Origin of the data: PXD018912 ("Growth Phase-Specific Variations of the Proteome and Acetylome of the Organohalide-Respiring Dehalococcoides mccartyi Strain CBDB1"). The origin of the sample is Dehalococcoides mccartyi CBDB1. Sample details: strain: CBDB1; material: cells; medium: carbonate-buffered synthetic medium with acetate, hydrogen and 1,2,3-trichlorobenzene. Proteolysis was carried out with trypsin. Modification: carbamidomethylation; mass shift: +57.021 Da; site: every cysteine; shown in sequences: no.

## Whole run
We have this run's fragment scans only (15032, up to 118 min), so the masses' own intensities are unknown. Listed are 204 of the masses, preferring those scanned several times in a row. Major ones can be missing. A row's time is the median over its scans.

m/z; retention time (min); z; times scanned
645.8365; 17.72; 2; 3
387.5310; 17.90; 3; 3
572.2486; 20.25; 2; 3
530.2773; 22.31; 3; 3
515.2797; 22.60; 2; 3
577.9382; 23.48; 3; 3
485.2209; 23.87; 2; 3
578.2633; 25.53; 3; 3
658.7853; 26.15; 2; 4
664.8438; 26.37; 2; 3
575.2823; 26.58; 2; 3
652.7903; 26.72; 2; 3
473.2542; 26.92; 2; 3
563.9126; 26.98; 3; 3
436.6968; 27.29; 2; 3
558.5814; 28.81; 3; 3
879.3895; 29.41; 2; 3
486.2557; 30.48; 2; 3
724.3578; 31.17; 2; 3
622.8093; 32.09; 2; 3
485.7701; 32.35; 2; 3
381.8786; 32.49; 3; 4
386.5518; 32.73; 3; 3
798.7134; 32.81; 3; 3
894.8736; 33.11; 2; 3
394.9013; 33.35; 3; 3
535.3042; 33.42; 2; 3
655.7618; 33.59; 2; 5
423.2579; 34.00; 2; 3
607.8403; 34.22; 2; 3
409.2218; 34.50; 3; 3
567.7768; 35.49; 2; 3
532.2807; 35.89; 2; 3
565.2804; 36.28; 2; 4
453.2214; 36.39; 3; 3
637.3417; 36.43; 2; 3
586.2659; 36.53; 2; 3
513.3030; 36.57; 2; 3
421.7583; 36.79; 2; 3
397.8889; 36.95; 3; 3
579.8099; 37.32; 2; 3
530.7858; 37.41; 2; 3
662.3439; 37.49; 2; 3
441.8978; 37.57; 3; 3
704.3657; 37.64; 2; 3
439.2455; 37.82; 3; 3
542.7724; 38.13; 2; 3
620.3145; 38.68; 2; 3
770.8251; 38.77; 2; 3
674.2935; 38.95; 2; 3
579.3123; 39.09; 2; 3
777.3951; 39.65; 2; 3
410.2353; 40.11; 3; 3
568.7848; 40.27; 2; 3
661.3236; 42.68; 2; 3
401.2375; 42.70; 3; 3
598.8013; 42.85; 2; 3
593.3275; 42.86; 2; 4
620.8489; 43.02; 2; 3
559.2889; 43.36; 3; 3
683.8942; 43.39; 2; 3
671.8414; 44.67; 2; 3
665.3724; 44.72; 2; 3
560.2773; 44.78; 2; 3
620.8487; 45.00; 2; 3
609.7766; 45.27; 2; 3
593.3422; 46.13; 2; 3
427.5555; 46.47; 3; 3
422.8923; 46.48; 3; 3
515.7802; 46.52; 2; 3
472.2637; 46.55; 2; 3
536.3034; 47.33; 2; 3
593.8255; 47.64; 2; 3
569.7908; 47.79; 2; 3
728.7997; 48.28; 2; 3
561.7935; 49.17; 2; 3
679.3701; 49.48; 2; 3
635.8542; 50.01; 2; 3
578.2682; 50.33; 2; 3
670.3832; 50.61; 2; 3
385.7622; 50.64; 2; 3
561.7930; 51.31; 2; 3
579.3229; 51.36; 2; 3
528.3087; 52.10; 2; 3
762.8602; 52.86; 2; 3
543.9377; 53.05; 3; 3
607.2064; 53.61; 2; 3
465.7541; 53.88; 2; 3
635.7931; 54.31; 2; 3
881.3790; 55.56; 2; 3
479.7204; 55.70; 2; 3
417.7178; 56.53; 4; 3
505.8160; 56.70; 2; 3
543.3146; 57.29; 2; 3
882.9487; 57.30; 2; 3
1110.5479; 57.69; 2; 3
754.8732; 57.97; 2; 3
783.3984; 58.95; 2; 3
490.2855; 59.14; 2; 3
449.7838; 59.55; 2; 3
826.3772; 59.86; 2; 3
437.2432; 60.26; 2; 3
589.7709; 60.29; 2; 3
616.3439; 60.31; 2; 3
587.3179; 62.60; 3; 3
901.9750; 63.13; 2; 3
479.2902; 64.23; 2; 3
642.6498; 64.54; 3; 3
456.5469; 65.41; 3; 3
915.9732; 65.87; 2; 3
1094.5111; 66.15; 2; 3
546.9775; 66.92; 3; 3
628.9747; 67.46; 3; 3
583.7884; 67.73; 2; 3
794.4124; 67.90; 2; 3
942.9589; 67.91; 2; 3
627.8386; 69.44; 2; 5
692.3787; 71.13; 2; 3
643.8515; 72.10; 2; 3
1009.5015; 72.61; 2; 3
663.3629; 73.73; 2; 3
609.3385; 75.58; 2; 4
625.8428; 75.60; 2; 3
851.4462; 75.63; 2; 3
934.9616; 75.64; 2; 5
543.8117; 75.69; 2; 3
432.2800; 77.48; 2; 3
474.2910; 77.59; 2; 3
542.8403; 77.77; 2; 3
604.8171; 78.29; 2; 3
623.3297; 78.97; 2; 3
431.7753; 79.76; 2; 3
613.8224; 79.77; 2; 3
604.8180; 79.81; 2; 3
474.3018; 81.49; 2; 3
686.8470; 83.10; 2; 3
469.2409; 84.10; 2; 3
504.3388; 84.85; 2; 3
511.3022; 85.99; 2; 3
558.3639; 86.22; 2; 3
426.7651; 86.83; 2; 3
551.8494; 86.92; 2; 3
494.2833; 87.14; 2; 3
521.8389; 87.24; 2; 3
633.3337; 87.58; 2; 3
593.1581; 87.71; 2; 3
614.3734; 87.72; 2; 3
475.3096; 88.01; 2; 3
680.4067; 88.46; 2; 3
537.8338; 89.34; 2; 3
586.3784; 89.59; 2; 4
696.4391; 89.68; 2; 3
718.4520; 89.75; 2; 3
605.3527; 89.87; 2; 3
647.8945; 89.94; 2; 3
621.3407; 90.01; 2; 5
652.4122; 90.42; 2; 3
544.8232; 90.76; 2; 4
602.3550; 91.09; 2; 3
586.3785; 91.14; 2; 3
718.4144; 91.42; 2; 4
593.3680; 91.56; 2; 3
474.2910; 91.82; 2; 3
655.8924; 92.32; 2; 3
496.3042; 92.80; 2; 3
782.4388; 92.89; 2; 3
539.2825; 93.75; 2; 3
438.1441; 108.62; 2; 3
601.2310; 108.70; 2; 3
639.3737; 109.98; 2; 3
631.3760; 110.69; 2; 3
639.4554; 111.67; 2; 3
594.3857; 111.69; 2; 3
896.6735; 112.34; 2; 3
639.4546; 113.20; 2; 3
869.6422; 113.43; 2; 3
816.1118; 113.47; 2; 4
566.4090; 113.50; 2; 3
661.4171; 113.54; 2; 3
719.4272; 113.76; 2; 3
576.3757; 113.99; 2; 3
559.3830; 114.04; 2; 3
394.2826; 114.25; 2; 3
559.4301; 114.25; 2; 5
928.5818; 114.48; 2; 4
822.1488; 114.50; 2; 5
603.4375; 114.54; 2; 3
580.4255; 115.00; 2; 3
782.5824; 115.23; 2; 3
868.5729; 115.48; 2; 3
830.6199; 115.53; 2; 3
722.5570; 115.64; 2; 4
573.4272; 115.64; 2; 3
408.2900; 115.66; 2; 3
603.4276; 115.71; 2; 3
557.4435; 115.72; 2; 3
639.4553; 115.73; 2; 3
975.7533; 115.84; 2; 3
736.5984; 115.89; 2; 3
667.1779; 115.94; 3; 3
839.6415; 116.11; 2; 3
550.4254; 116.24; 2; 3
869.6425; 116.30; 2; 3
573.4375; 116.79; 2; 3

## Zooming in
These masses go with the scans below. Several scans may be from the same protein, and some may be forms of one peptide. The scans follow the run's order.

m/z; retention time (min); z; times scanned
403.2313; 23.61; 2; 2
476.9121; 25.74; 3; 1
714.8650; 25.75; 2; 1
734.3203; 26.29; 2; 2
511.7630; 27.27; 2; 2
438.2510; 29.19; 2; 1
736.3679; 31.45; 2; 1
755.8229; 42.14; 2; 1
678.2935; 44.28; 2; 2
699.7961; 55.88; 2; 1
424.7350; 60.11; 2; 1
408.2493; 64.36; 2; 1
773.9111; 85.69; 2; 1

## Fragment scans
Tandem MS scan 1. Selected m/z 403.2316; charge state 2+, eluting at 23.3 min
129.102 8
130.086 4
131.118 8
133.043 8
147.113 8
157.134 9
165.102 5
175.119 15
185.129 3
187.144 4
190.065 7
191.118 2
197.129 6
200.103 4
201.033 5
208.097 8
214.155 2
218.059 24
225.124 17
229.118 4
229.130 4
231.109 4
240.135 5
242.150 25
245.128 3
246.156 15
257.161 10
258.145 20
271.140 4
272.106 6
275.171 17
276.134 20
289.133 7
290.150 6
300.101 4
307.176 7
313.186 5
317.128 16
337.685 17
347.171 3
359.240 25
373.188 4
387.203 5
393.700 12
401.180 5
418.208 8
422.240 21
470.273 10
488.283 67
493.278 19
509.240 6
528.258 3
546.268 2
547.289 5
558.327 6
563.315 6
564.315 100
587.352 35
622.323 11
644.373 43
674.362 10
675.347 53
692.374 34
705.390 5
Putative IDs:
1. IQAAFQK (99%)
Peak annotations: 147.113 = y1, 275.171 = y2, 422.240 = y3, 493.278 = y4, 564.315 = y5, 692.374 = y6, 242.150 = b2, 313.186 = b3, 129.102 = y1-H2O, 130.086 = y1-NH3, 257.161 = y2-H2O, 258.145 = y2-NH3, 547.289 = y5-NH3, 675.347 = y6-NH3, 225.124 = b2-NH3, 214.155 = a2, 271.140 = int. QAA, 290.150 = int. AAF, 347.171 = int. AFQ, 418.208 = int. QAAF
Likely interfering peptide: CGVEIAR (2+), giving 175.119 = y1, 218.059 = b2, 246.156 = y2, 317.128 = b3, 359.240 = y3, 488.283 = y4, 587.352 = y5, 644.373 = y6

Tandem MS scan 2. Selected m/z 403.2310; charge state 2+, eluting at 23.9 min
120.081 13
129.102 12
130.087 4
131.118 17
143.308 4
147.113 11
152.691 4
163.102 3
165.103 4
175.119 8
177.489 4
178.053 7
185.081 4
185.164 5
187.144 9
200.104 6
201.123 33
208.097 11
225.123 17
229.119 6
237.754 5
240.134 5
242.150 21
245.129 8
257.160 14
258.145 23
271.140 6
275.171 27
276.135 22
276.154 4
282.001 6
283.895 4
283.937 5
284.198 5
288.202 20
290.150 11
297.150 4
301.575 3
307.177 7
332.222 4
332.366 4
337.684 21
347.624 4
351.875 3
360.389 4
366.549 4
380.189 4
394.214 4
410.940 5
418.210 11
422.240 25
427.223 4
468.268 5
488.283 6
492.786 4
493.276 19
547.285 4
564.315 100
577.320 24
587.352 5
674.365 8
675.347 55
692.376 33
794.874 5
The same precursor as scan 1. Recurring here: scan 1's b2, y1, y2, y3, y4, y5 and y6.
Putative IDs:
1. IQAAFQK (99%)
Peak annotations: 147.113 = y1, 275.171 = y2, 422.240 = y3, 493.276 = y4, 564.315 = y5, 692.376 = y6, 242.150 = b2, 129.102 = y1-H2O, 130.087 = y1-NH3, 257.160 = y2-H2O, 258.145 = y2-NH3, 547.285 = y5-NH3, 675.347 = y6-NH3, 225.123 = b2-NH3, 200.104 = int. QA, 271.140 = int. QAA, 276.135 = int. FQ, 290.150 = int. AAF, 418.210 = int. QAAF, 120.081 = F immonium

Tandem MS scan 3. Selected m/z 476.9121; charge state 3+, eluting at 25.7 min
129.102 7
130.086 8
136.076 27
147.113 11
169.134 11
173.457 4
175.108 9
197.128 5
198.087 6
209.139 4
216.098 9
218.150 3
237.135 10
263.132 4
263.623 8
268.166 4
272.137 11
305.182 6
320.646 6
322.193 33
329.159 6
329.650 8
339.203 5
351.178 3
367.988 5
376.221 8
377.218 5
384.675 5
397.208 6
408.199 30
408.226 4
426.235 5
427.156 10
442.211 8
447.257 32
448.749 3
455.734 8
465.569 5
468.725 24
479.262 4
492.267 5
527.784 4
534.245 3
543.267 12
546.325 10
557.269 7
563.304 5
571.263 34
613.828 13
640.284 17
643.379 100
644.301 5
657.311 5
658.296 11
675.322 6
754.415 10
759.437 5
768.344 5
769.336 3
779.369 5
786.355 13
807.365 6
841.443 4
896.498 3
Putative IDs:
1. HVNGYSQPVAASAK (99%)
Peak annotations: 147.113 = y1, 218.150 = y2, 305.182 = y3, 376.221 = y4, 447.257 = y5, 546.325 = y6, 643.379 = y7, 322.193 = y7 2+, 237.135 = b2, 351.178 = b3, 408.199 = b4, 571.263 = b5, 658.296 = b6, 329.650 = b6 2+, 786.355 = b7, 442.211 = b8 2+, 129.102 = y1-H2O, 130.086 = y1-NH3, 754.415 = y8-NH3, 377.218 = y8-H2O 2+, 841.443 = y9-NH3, 640.284 = b6-H2O, 320.646 = b6-H2O 2+, 768.344 = b7-H2O, 384.675 = b7-H2O 2+, 209.139 = a2, 543.267 = a5, 169.134 = int. PV-CO, 197.128 = int. PV, 198.087 = int. SQ-H2O, 216.098 = int. SQ, 268.166 = int. PVA, 339.203 = int. PVAA, 426.235 = int. PVAAS, 136.076 = Y immonium

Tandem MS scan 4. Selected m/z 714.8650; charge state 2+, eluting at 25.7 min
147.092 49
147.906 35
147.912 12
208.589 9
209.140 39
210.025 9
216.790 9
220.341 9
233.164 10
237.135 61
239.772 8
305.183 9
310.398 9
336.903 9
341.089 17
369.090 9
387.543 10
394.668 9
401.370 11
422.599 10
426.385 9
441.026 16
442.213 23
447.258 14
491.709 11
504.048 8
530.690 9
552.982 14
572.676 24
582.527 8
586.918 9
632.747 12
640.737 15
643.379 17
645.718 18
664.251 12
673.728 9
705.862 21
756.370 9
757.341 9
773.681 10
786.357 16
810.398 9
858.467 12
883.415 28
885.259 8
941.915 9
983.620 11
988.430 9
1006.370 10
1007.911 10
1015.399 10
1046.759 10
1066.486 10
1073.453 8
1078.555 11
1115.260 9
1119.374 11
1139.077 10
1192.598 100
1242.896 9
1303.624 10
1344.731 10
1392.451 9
The same neutral mass as scan 3, in a different charge state and at about the same time. Shared peaks include that scan's b2, b7, b8 2+, y3, y5 and y7.
Putative IDs:
1. HVNGYSQPVAASAK (99%)
Peak annotations: 305.183 = y3, 447.258 = y5, 643.379 = y7, 858.467 = y9, 1078.555 = y11, 1192.598 = y12, 237.135 = b2, 786.357 = b7, 883.415 = b8, 442.213 = b8 2+, 209.140 = a2, 705.862 = precursor-H2O 2+

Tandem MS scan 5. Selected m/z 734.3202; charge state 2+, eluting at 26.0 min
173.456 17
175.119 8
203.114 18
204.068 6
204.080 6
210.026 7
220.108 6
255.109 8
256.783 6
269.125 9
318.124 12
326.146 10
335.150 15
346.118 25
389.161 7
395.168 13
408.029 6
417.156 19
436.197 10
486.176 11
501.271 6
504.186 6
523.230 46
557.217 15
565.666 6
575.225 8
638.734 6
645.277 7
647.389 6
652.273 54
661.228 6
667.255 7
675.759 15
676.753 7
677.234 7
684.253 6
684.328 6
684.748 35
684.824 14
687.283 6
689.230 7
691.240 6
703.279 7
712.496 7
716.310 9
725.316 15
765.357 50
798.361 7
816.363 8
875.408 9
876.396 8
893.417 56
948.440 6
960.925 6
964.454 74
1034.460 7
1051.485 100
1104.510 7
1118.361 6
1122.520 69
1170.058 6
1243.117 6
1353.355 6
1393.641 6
Putative IDs:
1. AGGCASAQLESTCR (99%)
Peak annotations: 175.119 = y1, 335.150 = y2, 436.197 = y3, 523.230 = y4, 652.273 = y5, 765.357 = y6, 893.417 = y7, 964.454 = y8, 1051.485 = y9, 1122.520 = y10, 346.118 = b4, 417.156 = b5, 504.186 = b6, 575.225 = b7, 703.279 = b8, 816.363 = b9, 318.124 = y2-NH3, 875.408 = y7-H2O, 876.396 = y7-NH3, 1034.460 = y9-NH3, 1104.510 = y10-H2O, 486.176 = b6-H2O, 557.217 = b7-H2O, 798.361 = b9-H2O, 389.161 = a5, 725.316 = precursor-H2O 2+

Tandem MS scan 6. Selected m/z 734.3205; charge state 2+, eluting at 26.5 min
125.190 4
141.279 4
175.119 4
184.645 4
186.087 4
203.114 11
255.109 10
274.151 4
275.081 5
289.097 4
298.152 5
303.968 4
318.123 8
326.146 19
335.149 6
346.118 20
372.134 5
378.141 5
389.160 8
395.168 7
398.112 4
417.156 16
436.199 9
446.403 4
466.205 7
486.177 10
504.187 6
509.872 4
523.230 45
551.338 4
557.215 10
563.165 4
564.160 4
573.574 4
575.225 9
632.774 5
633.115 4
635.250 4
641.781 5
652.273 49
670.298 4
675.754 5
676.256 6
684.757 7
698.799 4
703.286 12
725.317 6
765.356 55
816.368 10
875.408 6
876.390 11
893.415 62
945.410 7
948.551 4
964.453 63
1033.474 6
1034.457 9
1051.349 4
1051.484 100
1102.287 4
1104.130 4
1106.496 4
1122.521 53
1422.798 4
The same precursor as scan 5. Recurring here: scan 5's y3, y4, y5, y6, y7, y8, y9 and y10.
Putative IDs:
1. AGGCASAQLESTCR (99%)
Peak annotations: 175.119 = y1, 335.149 = y2, 436.199 = y3, 523.230 = y4, 652.273 = y5, 765.356 = y6, 893.415 = y7, 964.453 = y8, 1051.484 = y9, 1122.521 = y10, 641.781 = y11 2+, 698.799 = y13 2+, 186.087 = b3, 346.118 = b4, 417.156 = b5, 504.187 = b6, 575.225 = b7, 703.286 = b8, 816.368 = b9, 945.410 = b10, 318.123 = y2-NH3, 635.250 = y5-NH3, 875.408 = y7-H2O, 876.390 = y7-NH3, 1033.474 = y9-H2O, 1034.457 = y9-NH3, 632.774 = y11-H2O 2+, 486.177 = b6-H2O, 557.215 = b7-H2O, 389.160 = a5, 725.317 = precursor-H2O 2+, 275.081 = int. GGC, 289.097 = int. GCA

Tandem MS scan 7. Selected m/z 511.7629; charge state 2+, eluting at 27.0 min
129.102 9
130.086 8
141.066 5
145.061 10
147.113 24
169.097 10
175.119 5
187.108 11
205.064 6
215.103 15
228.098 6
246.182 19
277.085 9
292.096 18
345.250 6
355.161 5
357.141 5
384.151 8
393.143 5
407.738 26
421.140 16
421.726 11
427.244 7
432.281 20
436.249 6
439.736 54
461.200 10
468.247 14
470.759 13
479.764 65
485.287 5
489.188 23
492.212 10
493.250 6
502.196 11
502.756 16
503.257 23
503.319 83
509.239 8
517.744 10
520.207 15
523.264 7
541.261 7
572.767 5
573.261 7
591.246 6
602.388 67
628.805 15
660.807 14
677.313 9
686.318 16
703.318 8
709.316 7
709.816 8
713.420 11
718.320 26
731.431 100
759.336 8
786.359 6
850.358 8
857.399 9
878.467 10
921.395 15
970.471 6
Putative IDs:
1. SGM(ox)EVASVVK (99%)
Peak annotations: 147.113 = y1, 246.182 = y2, 345.250 = y3, 432.281 = y4, 503.319 = y5, 602.388 = y6, 731.431 = y7, 878.467 = y8, 439.736 = y8 2+, 468.247 = y9 2+, 145.061 = b2, 292.096 = b3, 421.140 = b4, 520.207 = b5, 591.246 = b6, 129.102 = y1-H2O, 130.086 = y1-NH3, 713.420 = y7-H2O, 407.738 = y8-CH4SO 2+, 436.249 = y9-CH4SO 2+, 228.098 = b3-CH4SO, 357.141 = b4-CH4SO, 502.196 = b5-H2O, 759.336 = b8-H2O, 393.143 = a4, 492.212 = a5, 479.764 = precursor-CH4SO 2+, 502.756 = precursor-H2O 2+, 169.097 = int. SV-H2O, 187.108 = int. SV, 205.064 = int. GM(ox), 277.085 = int. M(ox)E
Likely interfering peptide: VDGTQLAM(ox)GHGM(ox)ASK (3+), giving 215.103 = b2, 509.239 = y5, 703.318 = y7, 850.358 = y8, 921.395 = y9

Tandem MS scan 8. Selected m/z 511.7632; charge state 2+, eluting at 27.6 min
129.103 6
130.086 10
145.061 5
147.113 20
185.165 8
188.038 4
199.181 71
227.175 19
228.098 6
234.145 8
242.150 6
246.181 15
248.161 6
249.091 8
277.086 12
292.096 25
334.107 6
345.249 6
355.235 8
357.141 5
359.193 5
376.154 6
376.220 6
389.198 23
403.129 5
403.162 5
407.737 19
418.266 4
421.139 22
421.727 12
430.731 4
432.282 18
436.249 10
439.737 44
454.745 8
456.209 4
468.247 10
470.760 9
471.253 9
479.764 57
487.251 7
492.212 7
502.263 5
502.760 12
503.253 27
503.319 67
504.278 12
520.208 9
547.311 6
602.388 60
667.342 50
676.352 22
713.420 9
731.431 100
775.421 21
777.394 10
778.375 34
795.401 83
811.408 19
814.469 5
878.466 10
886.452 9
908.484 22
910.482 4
The same precursor as scan 7. Recurring here: scan 7's y3, y4, y5, y6, y7, y8, y8 2+ and y9 2+.
Putative IDs:
1. SGM(ox)EVASVVK (99%)
Peak annotations: 147.113 = y1, 246.181 = y2, 345.249 = y3, 432.282 = y4, 503.319 = y5, 602.388 = y6, 731.431 = y7, 878.466 = y8, 439.737 = y8 2+, 468.247 = y9 2+, 145.061 = b2, 292.096 = b3, 421.139 = b4, 520.208 = b5, 129.103 = y1-H2O, 130.086 = y1-NH3, 713.420 = y7-H2O, 814.469 = y8-CH4SO, 407.737 = y8-CH4SO 2+, 430.731 = y8-H2O 2+, 436.249 = y9-CH4SO 2+, 228.098 = b3-CH4SO, 357.141 = b4-CH4SO, 403.129 = b4-H2O, 456.209 = b5-CH4SO, 492.212 = a5, 479.764 = precursor-CH4SO 2+, 502.760 = precursor-H2O 2+, 503.253 = precursor-NH3 2+, 249.091 = int. M(ox)E-CO, 277.086 = int. M(ox)E, 334.107 = int. GM(ox)E, 376.154 = int. M(ox)EV
Likely interfering peptide: LLQYQQTK (2+), giving 227.175 = b2, 248.161 = y2, 355.235 = b3, 376.220 = y3, 504.278 = y4, 667.342 = y5, 795.401 = y6, 908.484 = y7

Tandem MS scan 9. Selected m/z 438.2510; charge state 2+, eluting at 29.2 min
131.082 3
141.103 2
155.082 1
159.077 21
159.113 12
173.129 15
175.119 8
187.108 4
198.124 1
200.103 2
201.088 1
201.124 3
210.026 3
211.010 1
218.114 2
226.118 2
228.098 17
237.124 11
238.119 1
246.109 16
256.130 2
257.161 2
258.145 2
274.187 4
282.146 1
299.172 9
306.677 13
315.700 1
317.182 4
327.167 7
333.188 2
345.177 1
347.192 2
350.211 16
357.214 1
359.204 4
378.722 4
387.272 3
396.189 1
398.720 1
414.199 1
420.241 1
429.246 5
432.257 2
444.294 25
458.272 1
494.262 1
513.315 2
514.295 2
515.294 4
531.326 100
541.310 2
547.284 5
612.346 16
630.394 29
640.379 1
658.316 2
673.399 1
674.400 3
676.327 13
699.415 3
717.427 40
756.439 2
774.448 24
Putative IDs:
1. TGSVSGLVR (99%)
Peak annotations: 175.119 = y1, 274.187 = y2, 387.272 = y3, 444.294 = y4, 531.326 = y5, 630.394 = y6, 315.700 = y6 2+, 717.427 = y7, 774.448 = y8, 159.077 = b2, 246.109 = b3, 345.177 = b4, 257.161 = y2-NH3, 513.315 = y5-H2O, 514.295 = y5-NH3, 699.415 = y7-H2O, 350.211 = y7-H2O 2+, 756.439 = y8-H2O, 378.722 = y8-H2O 2+, 228.098 = b3-H2O, 327.167 = b4-H2O, 414.199 = b5-H2O, 131.082 = a2, 218.114 = a3, 317.182 = a4, 429.246 = precursor-H2O 2+, 159.113 = int. SV-CO, 187.108 = int. SV, 258.145 = int. SGL, 357.214 = int. VSGL

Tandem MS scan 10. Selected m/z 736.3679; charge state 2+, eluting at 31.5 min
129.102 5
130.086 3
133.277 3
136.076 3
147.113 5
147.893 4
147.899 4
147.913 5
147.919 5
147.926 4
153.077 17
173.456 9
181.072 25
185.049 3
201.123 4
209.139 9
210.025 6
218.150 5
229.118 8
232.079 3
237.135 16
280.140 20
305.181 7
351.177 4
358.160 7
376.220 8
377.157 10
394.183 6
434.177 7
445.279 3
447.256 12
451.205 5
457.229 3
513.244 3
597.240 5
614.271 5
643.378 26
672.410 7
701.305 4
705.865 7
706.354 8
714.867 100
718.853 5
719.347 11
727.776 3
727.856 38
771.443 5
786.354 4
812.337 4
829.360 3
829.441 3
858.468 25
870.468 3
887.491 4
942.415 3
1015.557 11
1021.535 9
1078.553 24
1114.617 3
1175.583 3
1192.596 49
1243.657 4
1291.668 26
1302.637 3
Compared with scan 4, this peptide measures about 43.01 Da heavier. Shared peaks include scan 4's y3, y5, y7, y9, y11 and y12. Shifted by that mass: scan 4's b2 to 280.140, b7 to 829.360.
Putative IDs:
1. (carb)-HVNGYSQPVAASAK (85%)
Peak annotations: 147.113 = y1, 218.150 = y2, 305.181 = y3, 376.220 = y4, 447.256 = y5, 643.378 = y7, 771.443 = y8, 858.468 = y9, 1021.535 = y10, 1078.553 = y11, 1192.596 = y12, 1291.668 = y13, 181.072 = b1, 280.140 = b2, 394.183 = b3, 451.205 = b4, 614.271 = b5, 701.305 = b6, 829.360 = b7, 513.244 = b9 2+, 129.102 = y1-H2O, 130.086 = y1-NH3, 201.123 = y2-NH3, 377.157 = b3-NH3, 434.177 = b4-NH3, 597.240 = b5-NH3, 812.337 = b7-NH3, 153.077 = a1, 727.856 = precursor-NH3 2+, 136.076 = Y immonium

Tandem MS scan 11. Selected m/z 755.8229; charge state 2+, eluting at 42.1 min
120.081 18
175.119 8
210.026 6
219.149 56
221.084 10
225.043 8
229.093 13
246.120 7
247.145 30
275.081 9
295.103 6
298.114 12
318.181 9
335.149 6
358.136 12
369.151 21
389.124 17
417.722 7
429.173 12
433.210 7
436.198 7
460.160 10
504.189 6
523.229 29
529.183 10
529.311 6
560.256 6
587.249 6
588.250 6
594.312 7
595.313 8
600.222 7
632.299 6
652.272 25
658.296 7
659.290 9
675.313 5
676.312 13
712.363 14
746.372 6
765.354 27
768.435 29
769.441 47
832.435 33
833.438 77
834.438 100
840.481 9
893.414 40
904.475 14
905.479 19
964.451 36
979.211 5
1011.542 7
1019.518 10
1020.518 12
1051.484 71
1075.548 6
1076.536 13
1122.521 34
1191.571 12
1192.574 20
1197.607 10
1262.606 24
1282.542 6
Compared with scan 6, this peptide measures about 43.00 Da heavier. Shared peaks include scan 6's y3, y4, y5, y6, y7, y8, y9 and y10. Moved by the same mass: that scan's b3 to 229.093, b4 to 389.124, b5 to 460.160.
Putative IDs:
1. (carb)-AGGCASAQLESTCR (85%)
Peak annotations: 175.119 = y1, 335.149 = y2, 436.198 = y3, 523.229 = y4, 652.272 = y5, 765.354 = y6, 893.414 = y7, 964.451 = y8, 1051.484 = y9, 1122.521 = y10, 1282.542 = y11, 229.093 = b3, 389.124 = b4, 460.160 = b5, 529.183 = b6-H2O, 600.222 = b7-H2O, 275.081 = int. GGC

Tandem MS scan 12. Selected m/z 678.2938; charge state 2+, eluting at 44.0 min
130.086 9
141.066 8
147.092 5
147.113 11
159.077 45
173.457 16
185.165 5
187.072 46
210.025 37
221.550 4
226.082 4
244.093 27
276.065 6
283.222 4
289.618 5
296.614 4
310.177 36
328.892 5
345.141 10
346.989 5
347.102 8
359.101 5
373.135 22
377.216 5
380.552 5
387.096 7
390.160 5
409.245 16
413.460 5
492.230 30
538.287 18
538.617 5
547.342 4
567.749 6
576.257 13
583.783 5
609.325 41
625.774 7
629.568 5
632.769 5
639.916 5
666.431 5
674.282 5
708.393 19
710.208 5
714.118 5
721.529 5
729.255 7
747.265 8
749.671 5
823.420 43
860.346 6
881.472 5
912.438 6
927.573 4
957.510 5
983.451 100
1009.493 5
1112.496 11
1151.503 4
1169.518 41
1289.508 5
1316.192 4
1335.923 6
Putative IDs:
1. DAGECDVAEVYK (99%)
Peak annotations: 147.113 = y1, 310.177 = y2, 409.245 = y3, 538.287 = y4, 609.325 = y5, 708.393 = y6, 823.420 = y7, 983.451 = y8, 492.230 = y8 2+, 1112.496 = y9, 1169.518 = y10, 187.072 = b2, 244.093 = b3, 373.135 = b4, 747.265 = b7, 130.086 = y1-NH3, 1151.503 = y10-H2O, 576.257 = y10-H2O 2+, 226.082 = b3-H2O, 729.255 = b7-H2O, 159.077 = a2, 345.141 = a4, 276.065 = int. CD, 347.102 = int. GEC

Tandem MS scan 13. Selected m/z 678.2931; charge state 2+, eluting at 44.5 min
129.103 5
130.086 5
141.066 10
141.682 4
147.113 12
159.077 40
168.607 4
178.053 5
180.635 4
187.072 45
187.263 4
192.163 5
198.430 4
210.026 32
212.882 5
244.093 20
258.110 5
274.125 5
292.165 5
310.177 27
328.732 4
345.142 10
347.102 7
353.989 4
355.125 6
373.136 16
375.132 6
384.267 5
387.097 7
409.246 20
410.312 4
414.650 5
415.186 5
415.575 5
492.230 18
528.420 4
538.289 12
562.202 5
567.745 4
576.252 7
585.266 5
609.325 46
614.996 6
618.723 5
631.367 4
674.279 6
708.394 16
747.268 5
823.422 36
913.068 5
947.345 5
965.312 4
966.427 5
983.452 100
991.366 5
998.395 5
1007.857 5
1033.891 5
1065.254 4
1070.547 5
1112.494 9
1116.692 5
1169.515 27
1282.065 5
Same precursor as scan 12. The peaks in common include that scan's y4, y5, y6, y7, y8, y8 2+, y9 and y10.
Putative IDs:
1. DAGECDVAEVYK (99%)
Peak annotations: 147.113 = y1, 310.177 = y2, 409.246 = y3, 538.289 = y4, 609.325 = y5, 708.394 = y6, 823.422 = y7, 983.452 = y8, 492.230 = y8 2+, 1112.494 = y9, 1169.515 = y10, 585.266 = y10 2+, 187.072 = b2, 244.093 = b3, 373.136 = b4, 747.268 = b7, 947.345 = b9, 129.103 = y1-H2O, 130.086 = y1-NH3, 292.165 = y2-H2O, 966.427 = y8-NH3, 576.252 = y10-H2O 2+, 355.125 = b4-H2O, 159.077 = a2, 345.142 = a4, 258.110 = int. AGE, 347.102 = int. GEC, 375.132 = int. CDV, 415.186 = int. DVAE

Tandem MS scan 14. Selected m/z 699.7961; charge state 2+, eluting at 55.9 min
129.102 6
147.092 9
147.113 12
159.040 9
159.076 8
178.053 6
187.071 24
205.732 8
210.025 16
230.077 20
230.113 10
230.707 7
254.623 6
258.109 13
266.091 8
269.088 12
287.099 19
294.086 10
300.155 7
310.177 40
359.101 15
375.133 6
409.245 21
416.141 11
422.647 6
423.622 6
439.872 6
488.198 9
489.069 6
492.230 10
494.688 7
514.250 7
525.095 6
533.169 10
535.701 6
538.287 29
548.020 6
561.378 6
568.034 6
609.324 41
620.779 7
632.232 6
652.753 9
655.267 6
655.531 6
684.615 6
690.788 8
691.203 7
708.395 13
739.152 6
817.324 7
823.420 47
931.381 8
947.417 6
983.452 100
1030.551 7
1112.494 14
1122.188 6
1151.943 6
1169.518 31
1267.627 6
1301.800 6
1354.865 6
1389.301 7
Relative to scan 12, this peptide measures about 43.00 Da heavier. Shared peaks include scan 12's y4, y5, y6, y7, y8, y8 2+, y9 and y10. Moved by the same mass: scan 12's b2 to 230.077, b3 to 287.099, b4 to 416.141.
Putative IDs:
1. (carb)-DAGECDVAEVYK (85%)
Peak annotations: 147.113 = y1, 310.177 = y2, 409.245 = y3, 538.287 = y4, 609.324 = y5, 708.395 = y6, 823.420 = y7, 983.452 = y8, 492.230 = y8 2+, 1112.494 = y9, 1169.518 = y10, 620.779 = y11 2+, 159.040 = b1, 230.077 = b2, 287.099 = b3, 416.141 = b4, 691.203 = b6, 129.102 = y1-H2O, 269.088 = b3-H2O, 690.788 = precursor-H2O 2+, 159.076 = int. GE-CO, 187.071 = int. GE, 258.109 = int. AGE, 300.155 = int. VAE, 375.133 = int. CDV

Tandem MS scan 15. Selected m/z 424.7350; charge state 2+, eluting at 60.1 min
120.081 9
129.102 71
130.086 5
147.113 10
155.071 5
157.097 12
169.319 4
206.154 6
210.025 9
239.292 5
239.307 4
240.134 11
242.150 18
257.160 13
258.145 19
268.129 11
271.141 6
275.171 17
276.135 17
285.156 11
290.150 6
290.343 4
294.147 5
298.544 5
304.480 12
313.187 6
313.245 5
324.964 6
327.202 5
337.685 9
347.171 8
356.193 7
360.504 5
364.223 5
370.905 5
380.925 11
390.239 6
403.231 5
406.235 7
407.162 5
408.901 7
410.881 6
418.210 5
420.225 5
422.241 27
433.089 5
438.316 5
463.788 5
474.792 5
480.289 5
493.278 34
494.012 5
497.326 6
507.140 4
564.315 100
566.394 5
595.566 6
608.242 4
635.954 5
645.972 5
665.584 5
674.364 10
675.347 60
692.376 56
Against scan 1, this peptide measures about 43.01 Da heavier. The peaks in common include scan 1's y1, y2, y3, y4, y5 and y6. Moved by the same mass: that scan's b2 to 285.156, b3 to 356.193.
Putative IDs:
1. (carb)-IQAAFQK (90%)
Peak annotations: 147.113 = y1, 275.171 = y2, 422.241 = y3, 493.278 = y4, 564.315 = y5, 692.376 = y6, 157.097 = b1, 285.156 = b2, 356.193 = b3, 130.086 = y1-NH3, 258.145 = y2-NH3, 675.347 = y6-NH3, 268.129 = b2-NH3, 129.102 = a1, 257.160 = a2, 271.141 = int. QAA, 276.135 = int. FQ, 290.150 = int. AAF, 347.171 = int. AFQ, 418.210 = int. QAAF, 120.081 = F immonium

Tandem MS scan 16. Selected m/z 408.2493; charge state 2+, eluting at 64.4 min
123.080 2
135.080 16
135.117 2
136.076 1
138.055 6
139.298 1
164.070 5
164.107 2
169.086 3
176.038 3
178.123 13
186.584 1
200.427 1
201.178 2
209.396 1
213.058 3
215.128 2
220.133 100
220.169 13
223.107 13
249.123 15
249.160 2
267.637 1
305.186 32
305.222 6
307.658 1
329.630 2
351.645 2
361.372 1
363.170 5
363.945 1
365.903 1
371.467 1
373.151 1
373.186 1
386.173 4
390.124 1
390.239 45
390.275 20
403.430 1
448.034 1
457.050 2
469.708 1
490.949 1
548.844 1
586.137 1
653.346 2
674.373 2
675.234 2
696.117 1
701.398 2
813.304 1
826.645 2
Putative IDs: unassigned

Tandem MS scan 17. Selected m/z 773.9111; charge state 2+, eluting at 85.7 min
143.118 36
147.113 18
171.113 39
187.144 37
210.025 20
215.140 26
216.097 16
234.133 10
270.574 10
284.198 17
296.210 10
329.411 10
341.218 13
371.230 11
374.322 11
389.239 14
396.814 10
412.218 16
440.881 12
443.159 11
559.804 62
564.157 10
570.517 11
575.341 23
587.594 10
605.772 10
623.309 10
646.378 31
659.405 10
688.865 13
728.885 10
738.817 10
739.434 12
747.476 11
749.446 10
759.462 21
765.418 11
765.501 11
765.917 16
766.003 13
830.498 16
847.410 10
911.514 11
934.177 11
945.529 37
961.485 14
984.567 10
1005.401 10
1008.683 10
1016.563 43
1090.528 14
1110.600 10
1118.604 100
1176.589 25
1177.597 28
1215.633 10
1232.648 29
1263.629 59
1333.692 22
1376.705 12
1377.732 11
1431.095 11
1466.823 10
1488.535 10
Putative IDs:
1. AVLSCADAIASVLEK (99%)
Peak annotations: 147.113 = y1, 389.239 = y3, 575.341 = y5, 646.378 = y6, 759.462 = y7, 830.498 = y8, 945.529 = y9, 1016.563 = y10, 1176.589 = y11, 1263.629 = y12, 1376.705 = y13, 688.865 = y13 2+, 171.113 = b2, 284.198 = b3, 371.230 = b4, 623.309 = y12-H2O 2+, 143.118 = a2, 1177.597 = y11 13C

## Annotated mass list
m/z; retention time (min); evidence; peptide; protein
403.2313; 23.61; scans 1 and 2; IQAAFQK; nrdA
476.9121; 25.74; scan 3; HVNGYSQPVAASAK; nrdA
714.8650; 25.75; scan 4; HVNGYSQPVAASAK; nrdA
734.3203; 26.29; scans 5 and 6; AGGCASAQLESTCR; nrdA
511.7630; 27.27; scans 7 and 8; SGM(ox)EVASVVK; nrdA
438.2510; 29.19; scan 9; TGSVSGLVR; nrdA
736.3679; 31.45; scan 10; (carb)-HVNGYSQPVAASAK; nrdA
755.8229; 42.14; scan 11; (carb)-AGGCASAQLESTCR; nrdA
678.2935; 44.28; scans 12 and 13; DAGECDVAEVYK; nrdA
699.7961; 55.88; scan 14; (carb)-DAGECDVAEVYK; nrdA
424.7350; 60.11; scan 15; (carb)-IQAAFQK; nrdA
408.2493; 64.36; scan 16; unlabelled; -
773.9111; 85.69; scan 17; AVLSCADAIASVLEK; nrdA

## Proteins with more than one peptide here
- Scans 1, 2, 3, 4, 5, 6, 7, 8, 9, 10, 11, 12, 13, 14, 15 and 17: 7 peptides of Vitamin B12-dependent ribonucleotide reductase (nrdA, A0A916KLQ9). These scans cover residues 528-534, 549-560, 647-660, 668-677 and 694-731 of its 761 residues.